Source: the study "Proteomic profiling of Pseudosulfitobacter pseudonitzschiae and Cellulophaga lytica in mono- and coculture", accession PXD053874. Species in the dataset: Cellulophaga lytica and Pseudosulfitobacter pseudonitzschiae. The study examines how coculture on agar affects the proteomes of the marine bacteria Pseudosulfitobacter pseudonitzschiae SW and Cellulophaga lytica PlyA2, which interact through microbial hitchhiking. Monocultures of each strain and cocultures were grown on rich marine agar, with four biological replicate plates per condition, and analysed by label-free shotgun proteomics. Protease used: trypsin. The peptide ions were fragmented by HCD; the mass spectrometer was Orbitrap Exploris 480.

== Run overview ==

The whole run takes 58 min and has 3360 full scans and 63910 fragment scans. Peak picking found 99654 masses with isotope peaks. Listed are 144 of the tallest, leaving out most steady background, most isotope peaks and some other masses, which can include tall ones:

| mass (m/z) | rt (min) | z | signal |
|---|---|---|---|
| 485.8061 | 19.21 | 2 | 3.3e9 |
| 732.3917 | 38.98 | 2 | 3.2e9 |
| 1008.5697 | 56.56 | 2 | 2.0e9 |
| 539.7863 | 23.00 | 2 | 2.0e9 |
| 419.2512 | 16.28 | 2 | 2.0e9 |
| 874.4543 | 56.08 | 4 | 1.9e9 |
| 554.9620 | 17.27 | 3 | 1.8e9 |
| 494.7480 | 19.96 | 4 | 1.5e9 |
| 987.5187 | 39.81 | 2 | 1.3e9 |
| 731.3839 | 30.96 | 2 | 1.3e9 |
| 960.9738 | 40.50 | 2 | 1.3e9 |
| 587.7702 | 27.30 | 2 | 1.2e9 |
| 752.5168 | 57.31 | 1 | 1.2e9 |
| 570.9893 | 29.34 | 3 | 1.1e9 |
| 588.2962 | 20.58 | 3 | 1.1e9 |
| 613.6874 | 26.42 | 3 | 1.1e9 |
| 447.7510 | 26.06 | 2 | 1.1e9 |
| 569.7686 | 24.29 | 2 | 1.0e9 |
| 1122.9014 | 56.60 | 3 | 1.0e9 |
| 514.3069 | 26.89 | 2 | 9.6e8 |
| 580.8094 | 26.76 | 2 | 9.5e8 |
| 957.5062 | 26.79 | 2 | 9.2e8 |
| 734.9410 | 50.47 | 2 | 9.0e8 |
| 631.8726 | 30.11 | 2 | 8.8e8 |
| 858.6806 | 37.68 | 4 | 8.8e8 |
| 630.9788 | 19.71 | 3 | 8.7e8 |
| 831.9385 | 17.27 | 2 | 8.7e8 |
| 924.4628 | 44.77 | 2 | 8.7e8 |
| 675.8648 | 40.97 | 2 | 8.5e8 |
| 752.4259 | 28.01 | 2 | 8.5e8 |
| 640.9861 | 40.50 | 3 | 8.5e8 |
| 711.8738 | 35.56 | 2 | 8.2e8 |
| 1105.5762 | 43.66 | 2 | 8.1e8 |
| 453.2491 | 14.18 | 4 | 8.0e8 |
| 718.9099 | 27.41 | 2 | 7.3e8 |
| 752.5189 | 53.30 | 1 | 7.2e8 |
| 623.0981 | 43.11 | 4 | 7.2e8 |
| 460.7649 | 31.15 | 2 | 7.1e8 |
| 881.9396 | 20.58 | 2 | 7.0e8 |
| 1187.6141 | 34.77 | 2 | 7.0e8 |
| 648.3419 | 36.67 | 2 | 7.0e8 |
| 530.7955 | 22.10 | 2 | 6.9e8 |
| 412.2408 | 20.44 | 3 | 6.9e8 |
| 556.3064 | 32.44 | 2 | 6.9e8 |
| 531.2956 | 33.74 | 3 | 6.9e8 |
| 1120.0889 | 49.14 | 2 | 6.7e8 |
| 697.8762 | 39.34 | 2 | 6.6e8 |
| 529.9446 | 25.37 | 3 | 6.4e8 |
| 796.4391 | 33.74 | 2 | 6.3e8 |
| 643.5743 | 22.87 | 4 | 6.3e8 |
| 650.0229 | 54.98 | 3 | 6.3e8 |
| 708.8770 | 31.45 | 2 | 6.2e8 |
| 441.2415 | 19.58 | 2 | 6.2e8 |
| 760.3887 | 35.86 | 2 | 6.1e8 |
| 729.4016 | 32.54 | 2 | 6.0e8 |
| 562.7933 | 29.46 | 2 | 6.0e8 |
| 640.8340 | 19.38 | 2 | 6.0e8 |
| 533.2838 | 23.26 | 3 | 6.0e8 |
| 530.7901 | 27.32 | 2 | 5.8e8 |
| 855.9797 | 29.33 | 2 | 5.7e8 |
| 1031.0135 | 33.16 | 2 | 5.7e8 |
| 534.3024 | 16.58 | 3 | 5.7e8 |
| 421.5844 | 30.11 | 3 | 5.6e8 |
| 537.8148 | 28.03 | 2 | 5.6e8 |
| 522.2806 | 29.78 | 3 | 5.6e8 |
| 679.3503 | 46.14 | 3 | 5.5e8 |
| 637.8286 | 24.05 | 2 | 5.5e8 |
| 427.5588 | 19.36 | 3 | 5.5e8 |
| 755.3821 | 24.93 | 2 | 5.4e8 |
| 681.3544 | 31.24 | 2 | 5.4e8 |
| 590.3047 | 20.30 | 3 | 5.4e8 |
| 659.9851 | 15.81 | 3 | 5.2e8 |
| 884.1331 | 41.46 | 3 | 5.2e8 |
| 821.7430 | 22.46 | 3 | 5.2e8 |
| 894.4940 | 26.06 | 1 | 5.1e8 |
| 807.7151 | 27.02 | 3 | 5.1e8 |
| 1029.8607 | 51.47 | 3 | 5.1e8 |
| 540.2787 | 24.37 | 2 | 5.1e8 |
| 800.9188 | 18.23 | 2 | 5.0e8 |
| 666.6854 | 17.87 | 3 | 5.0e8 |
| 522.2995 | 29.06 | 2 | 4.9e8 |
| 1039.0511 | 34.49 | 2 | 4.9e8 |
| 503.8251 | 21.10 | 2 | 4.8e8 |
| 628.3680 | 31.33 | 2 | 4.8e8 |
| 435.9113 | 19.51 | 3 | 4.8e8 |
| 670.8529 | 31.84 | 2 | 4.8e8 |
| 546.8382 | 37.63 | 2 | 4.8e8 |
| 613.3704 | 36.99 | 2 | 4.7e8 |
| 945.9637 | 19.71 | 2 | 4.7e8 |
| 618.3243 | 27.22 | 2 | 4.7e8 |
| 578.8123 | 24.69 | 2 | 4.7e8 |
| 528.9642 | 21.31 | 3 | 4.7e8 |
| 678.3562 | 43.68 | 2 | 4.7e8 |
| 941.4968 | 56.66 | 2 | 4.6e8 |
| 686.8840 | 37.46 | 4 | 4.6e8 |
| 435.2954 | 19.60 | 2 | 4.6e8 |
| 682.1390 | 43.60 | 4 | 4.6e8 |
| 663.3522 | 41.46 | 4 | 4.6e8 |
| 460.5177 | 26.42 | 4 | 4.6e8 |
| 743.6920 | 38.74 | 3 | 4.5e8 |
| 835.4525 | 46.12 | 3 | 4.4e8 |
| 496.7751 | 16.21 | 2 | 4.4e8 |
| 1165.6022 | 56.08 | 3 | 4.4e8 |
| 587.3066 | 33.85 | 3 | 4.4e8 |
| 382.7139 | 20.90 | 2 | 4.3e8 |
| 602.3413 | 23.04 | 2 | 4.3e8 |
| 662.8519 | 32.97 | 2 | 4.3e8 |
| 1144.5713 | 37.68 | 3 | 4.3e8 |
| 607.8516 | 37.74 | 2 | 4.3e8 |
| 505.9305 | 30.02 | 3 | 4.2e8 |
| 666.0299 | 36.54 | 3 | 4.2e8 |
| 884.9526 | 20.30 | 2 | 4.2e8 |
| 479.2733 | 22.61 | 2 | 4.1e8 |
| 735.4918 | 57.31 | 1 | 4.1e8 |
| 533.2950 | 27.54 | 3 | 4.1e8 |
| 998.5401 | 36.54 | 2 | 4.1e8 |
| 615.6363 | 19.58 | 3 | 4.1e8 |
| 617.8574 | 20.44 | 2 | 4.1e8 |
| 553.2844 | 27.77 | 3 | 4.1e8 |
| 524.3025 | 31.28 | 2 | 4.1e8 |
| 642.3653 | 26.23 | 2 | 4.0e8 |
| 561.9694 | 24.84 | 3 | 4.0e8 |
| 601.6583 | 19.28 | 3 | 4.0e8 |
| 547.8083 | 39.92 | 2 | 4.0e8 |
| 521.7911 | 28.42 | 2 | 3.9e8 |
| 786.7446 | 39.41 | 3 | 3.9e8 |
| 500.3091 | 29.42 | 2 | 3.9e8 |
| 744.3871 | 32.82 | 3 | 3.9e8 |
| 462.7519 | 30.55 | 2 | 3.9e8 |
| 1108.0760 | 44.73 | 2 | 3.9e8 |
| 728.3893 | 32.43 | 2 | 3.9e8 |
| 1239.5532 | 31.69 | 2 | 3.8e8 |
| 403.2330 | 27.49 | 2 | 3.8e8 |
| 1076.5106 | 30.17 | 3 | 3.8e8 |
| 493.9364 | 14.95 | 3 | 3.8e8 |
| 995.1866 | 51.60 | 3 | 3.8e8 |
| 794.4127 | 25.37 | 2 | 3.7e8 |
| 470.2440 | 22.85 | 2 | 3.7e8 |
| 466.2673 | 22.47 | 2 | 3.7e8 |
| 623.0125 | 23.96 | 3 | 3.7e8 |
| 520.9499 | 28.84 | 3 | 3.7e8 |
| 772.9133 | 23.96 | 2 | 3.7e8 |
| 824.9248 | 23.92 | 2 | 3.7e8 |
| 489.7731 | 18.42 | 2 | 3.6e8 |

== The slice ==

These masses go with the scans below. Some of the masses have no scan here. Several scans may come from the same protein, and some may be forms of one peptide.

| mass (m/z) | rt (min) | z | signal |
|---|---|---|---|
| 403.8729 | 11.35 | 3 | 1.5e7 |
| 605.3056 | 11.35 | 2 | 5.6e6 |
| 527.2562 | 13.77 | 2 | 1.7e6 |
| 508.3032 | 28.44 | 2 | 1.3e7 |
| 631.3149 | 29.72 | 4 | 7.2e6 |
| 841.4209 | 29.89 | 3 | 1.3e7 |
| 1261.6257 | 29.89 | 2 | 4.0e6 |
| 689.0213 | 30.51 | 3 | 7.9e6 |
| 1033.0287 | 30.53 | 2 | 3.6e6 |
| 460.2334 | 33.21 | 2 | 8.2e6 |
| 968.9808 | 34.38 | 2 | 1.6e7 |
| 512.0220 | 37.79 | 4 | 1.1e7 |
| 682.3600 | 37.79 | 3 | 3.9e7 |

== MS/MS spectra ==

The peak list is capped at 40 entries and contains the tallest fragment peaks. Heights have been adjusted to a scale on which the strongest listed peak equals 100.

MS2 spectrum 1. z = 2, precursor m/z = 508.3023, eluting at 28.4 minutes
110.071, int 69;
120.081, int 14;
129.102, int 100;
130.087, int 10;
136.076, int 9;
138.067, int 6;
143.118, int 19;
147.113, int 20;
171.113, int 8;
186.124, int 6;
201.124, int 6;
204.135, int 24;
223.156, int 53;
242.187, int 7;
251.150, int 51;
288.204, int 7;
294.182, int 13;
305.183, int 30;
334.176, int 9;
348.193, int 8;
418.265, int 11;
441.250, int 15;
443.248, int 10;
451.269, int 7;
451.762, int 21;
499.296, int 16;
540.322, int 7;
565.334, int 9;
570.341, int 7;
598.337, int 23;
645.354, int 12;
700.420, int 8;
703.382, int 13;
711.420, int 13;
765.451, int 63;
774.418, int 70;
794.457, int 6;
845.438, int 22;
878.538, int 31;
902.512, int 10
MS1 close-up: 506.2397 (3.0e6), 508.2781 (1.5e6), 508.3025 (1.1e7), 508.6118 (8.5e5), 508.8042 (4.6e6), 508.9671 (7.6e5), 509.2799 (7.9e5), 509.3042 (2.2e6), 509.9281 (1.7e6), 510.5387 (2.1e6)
Rank 1: HLSLFLTGK
Match confidence: almost certain
Assignments:
129.10,y1-18
110.07,imm. H
765.45,y7
223.16,a2
251.15,b2
878.54,y8
305.18,y3
204.14,y2
598.34,b5
147.11,y1
499.30,precursor-18^2+
120.08,imm. F
711.42,b6
418.27,y4
130.09,y1-17
565.33,y5
348.19,int SLF
451.27,b4
570.34,a5
794.46,b7-18
186.12,y2-18
201.12,y4-17^2+

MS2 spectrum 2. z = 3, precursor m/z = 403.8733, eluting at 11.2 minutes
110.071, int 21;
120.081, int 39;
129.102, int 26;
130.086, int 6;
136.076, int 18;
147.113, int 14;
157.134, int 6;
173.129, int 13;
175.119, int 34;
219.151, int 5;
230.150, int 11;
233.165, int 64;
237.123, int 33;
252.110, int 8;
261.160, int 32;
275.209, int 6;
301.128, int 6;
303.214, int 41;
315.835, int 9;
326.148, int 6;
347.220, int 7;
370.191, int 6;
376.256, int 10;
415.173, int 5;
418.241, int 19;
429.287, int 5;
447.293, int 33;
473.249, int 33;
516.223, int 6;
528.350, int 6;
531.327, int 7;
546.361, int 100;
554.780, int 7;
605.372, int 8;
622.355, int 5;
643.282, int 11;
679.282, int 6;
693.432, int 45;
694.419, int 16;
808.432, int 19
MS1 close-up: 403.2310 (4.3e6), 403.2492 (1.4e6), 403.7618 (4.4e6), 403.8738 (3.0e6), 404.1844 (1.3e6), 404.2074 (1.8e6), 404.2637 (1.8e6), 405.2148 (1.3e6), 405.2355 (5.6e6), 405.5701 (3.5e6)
Rank 1: TYHNYLDKR
Match confidence: almost certain
Assignments:
303.21,y2
175.12,y1
237.12,a2
473.25,y7^2+
110.07,imm. H
418.24,y3
808.43,y6
136.08,imm. Y
315.84,y7^3+
554.78,y8^2+
531.33,y4
370.19,y8^3+
516.22,b4
679.28,b5
415.17,int YHN

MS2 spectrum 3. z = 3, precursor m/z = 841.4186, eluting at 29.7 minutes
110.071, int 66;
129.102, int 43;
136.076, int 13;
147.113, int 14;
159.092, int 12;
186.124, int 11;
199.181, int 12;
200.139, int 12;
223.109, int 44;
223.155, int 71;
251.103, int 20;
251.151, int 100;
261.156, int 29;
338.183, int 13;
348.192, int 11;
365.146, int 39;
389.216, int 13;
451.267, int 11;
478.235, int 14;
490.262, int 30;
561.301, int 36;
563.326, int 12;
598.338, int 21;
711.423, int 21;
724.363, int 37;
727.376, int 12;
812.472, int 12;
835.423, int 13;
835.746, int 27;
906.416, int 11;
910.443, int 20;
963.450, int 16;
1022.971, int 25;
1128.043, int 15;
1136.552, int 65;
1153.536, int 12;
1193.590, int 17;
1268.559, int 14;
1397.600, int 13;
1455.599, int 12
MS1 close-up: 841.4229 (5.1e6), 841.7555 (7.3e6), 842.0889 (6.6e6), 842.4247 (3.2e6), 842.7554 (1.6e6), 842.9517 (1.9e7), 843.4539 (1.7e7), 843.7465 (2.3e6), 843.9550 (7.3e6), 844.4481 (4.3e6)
Against scan 1, this peptide measures about 1506.64 Da heavier. The peaks in common include scan 1's b2, b4, b5, b6 and y1.
Rank 1: HLSLFLTGKQEDENWYATQNK
Match confidence: almost certain
Assignments:
251.15,b2
223.16,a2
110.07,imm. H
1136.55,y19^2+
129.10,y1-18
724.36,y6
561.30,y5
490.26,y4
261.16,y2
835.75,precursor-17^3+
711.42,b6
598.34,b5
910.44,y7
1128.04,y19-17^2+
1268.56,y10
147.11,y1
338.18,b3
136.08,imm. Y
1397.60,y11
389.22,y3
1153.54,y9
563.33,b10^2+
812.47,b7
159.09,imm. W
348.19,int SLF
906.42,y15^2+
186.12,int GK
451.27,b4

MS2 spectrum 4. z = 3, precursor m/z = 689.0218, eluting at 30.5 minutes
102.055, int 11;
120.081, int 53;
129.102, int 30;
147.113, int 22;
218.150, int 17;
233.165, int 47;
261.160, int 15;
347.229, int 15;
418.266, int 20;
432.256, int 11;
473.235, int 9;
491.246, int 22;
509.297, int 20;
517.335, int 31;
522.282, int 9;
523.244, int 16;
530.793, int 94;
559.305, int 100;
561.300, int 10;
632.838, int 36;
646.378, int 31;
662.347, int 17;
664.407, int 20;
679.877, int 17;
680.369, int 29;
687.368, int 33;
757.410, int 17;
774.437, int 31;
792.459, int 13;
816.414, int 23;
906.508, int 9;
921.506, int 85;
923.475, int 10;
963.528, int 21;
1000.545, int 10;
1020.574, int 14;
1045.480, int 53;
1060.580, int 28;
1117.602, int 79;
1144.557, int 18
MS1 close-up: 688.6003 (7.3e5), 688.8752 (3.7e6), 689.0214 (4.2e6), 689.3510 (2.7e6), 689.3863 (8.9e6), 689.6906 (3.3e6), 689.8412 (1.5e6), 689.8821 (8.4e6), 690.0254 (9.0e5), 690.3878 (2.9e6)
Rank 1: KTSSSPVENDVFQEGLSLK
Match confidence: almost certain
Assignments:
559.31,y10-18^2+
921.51,y8
120.08,imm. F
1045.48,b10
687.37,b7
517.34,y5
774.44,y7
646.38,y6
129.10,y1-18
816.41,b8
147.11,y1
491.25,b5
1144.56,b11
757.41,y7-17
523.24,b10^2+
347.23,y3
1020.57,y9
102.06,imm. E
473.24,b5-18

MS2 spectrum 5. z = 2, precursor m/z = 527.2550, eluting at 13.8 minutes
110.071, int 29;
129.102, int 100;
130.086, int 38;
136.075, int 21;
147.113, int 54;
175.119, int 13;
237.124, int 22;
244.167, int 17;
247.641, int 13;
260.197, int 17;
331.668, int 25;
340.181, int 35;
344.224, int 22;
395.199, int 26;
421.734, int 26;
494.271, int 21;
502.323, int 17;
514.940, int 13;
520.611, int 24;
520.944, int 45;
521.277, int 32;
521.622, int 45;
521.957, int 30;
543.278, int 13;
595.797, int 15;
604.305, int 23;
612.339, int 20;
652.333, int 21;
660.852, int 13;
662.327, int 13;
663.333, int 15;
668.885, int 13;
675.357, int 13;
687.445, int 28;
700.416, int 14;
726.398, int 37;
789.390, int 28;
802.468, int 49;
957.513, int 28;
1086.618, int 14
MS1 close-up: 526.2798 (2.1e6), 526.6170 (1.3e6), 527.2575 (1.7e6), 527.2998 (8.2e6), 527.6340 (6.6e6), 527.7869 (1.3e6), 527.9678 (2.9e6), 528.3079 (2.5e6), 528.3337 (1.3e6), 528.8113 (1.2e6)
Compared with scan 2, this peptide measures about 156.10 Da lighter. Moved by the same mass, divided by the ion's charge: that scan's y2 to 147.11 (y1 here), y6 to 652.33 (y5 here), y7^2+ to 395.20 (y6^2+ here).
Rank 1: TYHNYLDK
Match confidence: highly likely
Assignments:
129.10,y1-18
147.11,y1
130.09,y1-17
110.07,imm. H
789.39,y6
395.20,y6^2+
237.12,a2
136.08,imm. Y
652.33,y5

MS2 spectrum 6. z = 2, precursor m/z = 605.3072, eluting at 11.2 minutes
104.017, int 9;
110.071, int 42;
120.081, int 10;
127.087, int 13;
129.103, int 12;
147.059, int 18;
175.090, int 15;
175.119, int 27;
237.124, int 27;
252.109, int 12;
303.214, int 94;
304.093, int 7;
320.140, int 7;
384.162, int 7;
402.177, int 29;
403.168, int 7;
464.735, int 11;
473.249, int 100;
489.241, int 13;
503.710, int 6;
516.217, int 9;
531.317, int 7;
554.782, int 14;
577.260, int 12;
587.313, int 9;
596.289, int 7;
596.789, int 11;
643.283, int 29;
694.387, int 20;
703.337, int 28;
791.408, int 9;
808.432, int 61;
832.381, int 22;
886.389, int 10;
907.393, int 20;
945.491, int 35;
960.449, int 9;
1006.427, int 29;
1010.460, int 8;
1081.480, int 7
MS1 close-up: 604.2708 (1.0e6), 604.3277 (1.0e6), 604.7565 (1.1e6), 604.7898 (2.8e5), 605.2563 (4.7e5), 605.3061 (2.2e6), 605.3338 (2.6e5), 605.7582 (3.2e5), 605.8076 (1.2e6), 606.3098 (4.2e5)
Same neutral mass as scan 2, at another charge and at about the same time. The peaks in common include scan 2's b4, y1, y2, y6, y7^2+ and y8^2+.
Rank 1: TYHNYLDKR
Match confidence: almost certain
Assignments:
473.25,y7^2+
303.21,y2
808.43,y6
110.07,imm. H
945.49,y7
402.18,b3
237.12,a2
175.12,y1
907.39,b7
694.39,y5
554.78,y8^2+
252.11,int HN
596.79,precursor-17^2+
464.74,y7-17^2+
791.41,y6-17
516.22,b4

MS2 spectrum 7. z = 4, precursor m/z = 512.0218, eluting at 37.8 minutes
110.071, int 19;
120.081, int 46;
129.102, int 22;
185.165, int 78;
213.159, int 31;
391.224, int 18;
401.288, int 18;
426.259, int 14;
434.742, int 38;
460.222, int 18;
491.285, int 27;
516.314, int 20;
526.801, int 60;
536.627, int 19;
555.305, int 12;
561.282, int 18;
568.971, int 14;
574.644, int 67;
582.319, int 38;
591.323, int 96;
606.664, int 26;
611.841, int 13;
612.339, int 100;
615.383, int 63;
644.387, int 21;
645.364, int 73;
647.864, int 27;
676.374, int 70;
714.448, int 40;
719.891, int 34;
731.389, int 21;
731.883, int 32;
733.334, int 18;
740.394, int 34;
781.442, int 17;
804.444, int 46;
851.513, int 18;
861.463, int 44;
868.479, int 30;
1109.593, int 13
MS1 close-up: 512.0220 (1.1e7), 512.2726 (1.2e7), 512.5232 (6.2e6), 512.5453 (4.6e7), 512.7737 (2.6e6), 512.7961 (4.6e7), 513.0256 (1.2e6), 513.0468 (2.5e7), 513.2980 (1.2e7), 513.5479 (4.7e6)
Rank 1: QSMLFSGLEAISHNINRK
Match confidence: almost certain
Assignments:
591.32,y10^2+
676.37,y12^2+
526.80,y9^2+
120.08,imm. F
582.32,y10-18^2+
434.74,y7^2+
719.89,y13^2+
868.48,y7
491.29,y8^2+
647.86,y11^2+
129.10,y1-18
644.39,y5
110.07,imm. H
460.22,b4
391.22,y6^2+
733.33,b7-18
781.44,y6
Further peaks fit a co-eluting peptide: IVINKQELEEHVVDLLR, charge 4, m/z 512.55; its peaks: b2 213.16, y3 401.29, y4 516.31, y5 615.38, y6 714.45, y7 851.51, y9 1109.59

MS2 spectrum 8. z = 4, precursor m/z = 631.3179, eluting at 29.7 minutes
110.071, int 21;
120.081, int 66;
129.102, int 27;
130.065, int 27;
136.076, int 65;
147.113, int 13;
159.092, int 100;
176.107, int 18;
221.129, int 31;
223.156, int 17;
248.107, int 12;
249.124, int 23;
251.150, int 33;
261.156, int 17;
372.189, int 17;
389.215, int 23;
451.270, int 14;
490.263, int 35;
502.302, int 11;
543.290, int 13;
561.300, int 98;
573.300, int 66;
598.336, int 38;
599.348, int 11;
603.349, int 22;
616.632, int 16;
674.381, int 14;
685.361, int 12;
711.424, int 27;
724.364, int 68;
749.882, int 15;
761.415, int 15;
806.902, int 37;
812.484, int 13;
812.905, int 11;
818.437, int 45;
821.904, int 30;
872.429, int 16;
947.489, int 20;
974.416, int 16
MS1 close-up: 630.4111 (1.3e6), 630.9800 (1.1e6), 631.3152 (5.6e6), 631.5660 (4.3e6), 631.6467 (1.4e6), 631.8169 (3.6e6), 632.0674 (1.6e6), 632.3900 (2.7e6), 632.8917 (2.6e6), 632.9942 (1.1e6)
The same neutral mass as scan 3, at another charge and at about the same time. Recurring here: scan 3's b5, b6, y1, y2, y3, y4, y5 and y6.
Rank 1: HLSLFLTGKQEDENWYATQNK
Match confidence: almost certain
Assignments:
159.09,imm. W
561.30,y5
724.36,y6
120.08,imm. F
136.08,imm. Y
598.34,b5
806.90,b14^2+
490.26,y4
251.15,b2
711.42,b6
129.10,y1-18
389.22,y3
110.07,imm. H
223.16,a2
261.16,y2
372.19,y3-17
749.88,b13^2+
451.27,b4
543.29,y5-18
147.11,y1
685.36,b12^2+

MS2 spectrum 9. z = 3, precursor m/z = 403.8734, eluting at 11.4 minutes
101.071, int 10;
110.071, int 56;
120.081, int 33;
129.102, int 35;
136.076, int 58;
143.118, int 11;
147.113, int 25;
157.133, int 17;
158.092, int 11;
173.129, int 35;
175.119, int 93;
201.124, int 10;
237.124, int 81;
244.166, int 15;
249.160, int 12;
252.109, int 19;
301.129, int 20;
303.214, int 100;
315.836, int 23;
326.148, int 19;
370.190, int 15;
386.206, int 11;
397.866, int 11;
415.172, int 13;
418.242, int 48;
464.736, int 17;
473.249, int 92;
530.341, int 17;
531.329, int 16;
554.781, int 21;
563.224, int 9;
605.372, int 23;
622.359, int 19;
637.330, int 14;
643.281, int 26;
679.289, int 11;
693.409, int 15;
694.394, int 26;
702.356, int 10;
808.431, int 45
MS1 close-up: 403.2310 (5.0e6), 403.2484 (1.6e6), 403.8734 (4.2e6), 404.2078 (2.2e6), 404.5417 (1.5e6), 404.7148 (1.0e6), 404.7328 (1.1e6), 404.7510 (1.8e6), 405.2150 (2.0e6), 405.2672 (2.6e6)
The same precursor as scan 2 and at about the same time. Shared peaks include scan 2's y2, y3, y4, y6, y7^2+, y7^3+, y8^2+ and y8^3+.
Rank 1: TYHNYLDKR
Match confidence: almost certain
Assignments:
303.21,y2
175.12,y1
473.25,y7^2+
237.12,a2
136.08,imm. Y
110.07,imm. H
418.24,y3
808.43,y6
694.39,y5
315.84,y7^3+
554.78,y8^2+
301.13,int YH
252.11,int HN
464.74,y7-17^2+
531.33,y4
370.19,y8^3+
415.17,int YHN
679.29,b5
158.09,y1-17
397.87,precursor-18^3+

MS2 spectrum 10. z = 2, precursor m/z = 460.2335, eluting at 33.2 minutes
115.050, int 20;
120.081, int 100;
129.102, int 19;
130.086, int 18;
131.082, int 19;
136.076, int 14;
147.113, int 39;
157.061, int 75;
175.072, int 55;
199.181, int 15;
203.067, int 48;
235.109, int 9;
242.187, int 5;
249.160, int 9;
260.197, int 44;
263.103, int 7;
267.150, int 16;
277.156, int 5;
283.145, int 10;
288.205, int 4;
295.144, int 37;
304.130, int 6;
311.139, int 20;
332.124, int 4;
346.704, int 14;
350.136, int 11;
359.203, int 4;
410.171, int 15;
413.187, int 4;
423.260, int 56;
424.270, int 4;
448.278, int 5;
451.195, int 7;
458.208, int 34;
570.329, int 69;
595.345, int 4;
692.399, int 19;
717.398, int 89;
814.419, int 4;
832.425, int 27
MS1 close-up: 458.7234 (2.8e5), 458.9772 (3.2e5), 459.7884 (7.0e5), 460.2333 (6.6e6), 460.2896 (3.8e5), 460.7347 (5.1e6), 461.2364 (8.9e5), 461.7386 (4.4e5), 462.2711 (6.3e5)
Rank 1: SDFFYLK
Match confidence: almost certain
Assignments:
120.08,imm. F
717.40,y5
570.33,y4
423.26,y3
175.07,a2
203.07,b2
260.20,y2
147.11,y1
295.14,int FF
458.21,int FFY
832.43,y6
311.14,int FY
129.10,y1-18
130.09,y1-17
267.15,int FF-28
410.17,int DFF
136.08,imm. Y
350.14,b3
283.15,int FY-28
235.11,int DF-28
263.10,int DF
242.19,y2-18
277.16,y4-17^2+
332.12,b3-18
359.20,y5^2+
814.42,y6-18

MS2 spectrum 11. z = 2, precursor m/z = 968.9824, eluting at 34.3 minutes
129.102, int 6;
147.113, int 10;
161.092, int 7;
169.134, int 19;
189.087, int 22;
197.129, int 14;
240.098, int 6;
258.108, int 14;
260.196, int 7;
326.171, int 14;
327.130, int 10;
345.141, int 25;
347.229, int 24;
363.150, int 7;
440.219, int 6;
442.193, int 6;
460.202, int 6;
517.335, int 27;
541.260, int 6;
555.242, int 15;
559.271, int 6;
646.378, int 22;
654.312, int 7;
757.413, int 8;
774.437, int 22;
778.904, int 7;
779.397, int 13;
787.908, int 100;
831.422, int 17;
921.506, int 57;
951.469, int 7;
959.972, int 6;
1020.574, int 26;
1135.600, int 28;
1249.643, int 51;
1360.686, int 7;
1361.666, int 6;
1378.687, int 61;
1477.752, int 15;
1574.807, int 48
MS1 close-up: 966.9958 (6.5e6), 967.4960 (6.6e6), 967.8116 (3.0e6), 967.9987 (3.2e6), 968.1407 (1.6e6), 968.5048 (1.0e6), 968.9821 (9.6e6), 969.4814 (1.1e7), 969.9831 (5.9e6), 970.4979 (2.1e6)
Compared with scan 4, the neutral mass is about 128.09 Da lighter. Shared peaks include scan 4's y1, y3, y5, y6, y7, y8 and y9. Moved by the same mass: scan 4's b5 to 363.15 (b4 here), b7 to 559.27 (b6 here).
Rank 1: TSSSPVENDVFQEGLSLK
Match confidence: almost certain
Assignments:
787.91,y14^2+
1378.69,y12
921.51,y8
1249.64,y11
1574.81,y14
1135.60,y10
517.34,y5
1020.57,y9
345.14,b4-18
347.23,y3
774.44,y7
646.38,y6
189.09,b2
169.13,int PV-28
831.42,y15^2+
1477.75,y13
555.24,int PVEND
326.17,int PVE
197.13,int PV
258.11,b3-18
779.40,y14-17^2+
147.11,y1
757.41,y7-17
1360.69,y12-18
260.20,y2
778.90,y14-18^2+
363.15,b4
654.31,int PVENDV
161.09,a2
541.26,b6-18
1361.67,y12-17
442.19,b5-18
460.20,b5
959.97,precursor-18^2+
559.27,b6
129.10,y1-18

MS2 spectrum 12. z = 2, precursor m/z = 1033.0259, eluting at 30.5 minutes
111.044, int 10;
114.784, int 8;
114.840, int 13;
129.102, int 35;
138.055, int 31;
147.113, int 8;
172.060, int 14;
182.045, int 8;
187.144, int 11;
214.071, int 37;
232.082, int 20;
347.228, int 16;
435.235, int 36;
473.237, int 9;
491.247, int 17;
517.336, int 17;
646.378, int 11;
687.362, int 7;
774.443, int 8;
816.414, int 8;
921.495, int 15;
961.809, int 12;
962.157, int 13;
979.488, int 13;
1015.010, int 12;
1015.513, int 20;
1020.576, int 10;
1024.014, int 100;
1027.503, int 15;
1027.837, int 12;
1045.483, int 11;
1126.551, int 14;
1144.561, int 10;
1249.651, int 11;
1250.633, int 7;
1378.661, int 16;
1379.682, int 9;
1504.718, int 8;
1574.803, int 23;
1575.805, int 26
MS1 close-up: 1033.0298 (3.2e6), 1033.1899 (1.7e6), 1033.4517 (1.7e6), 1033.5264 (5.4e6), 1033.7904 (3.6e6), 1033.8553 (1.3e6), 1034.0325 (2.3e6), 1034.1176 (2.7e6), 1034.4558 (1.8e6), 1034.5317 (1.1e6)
The same neutral mass as scan 4, in a different charge state and at about the same time. Recurring here: scan 4's b11, y1, y3, y5, y6, y7, y8 and y9.
Rank 1: KTSSSPVENDVFQEGLSLK
Match confidence: almost certain
Assignments:
1024.01,precursor-18^2+
129.10,y1-18
1575.81,y14 13C
1574.80,y14
491.25,b5
517.34,y5
347.23,y3
1378.66,y12
921.50,y8
1126.55,b11-18
646.38,y6
1249.65,y11
1045.48,b10
1144.56,b11
1020.58,y9
473.24,b5-18
816.41,b8
147.11,y1
774.44,y7
687.36,b7

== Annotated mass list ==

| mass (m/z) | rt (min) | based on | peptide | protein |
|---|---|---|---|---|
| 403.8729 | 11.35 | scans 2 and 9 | TYHNYLDKR | pheT |
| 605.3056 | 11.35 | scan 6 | TYHNYLDKR | pheT |
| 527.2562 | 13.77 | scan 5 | TYHNYLDK | pheT |
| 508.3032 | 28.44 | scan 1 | HLSLFLTGK | pheT |
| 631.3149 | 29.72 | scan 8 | HLSLFLTGKQEDENWYATQNK | pheT |
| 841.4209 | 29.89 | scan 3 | HLSLFLTGKQEDENWYATQNK | pheT |
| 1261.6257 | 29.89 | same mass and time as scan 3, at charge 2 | HLSLFLTGKQEDENWYATQNK | pheT |
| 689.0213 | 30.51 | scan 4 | KTSSSPVENDVFQEGLSLK | pheT |
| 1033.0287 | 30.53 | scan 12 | KTSSSPVENDVFQEGLSLK | pheT |
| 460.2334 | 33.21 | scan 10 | SDFFYLK | pheT |
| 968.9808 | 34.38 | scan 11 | TSSSPVENDVFQEGLSLK | pheT |
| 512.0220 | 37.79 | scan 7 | QSMLFSGLEAISHNINRK | pheT |
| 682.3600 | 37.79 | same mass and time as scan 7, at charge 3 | QSMLFSGLEAISHNINRK | pheT |

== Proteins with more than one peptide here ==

- Scans 1, 2, 3, 4, 5, 6, 7, 8, 9, 10, 11 and 12: 8 peptides of Phenylalanine--tRNA ligase beta subunit (pheT, F0R9Z1). These scans cover residues 563-580, 592-600, 605-632 and 646-664 of its 808 residues.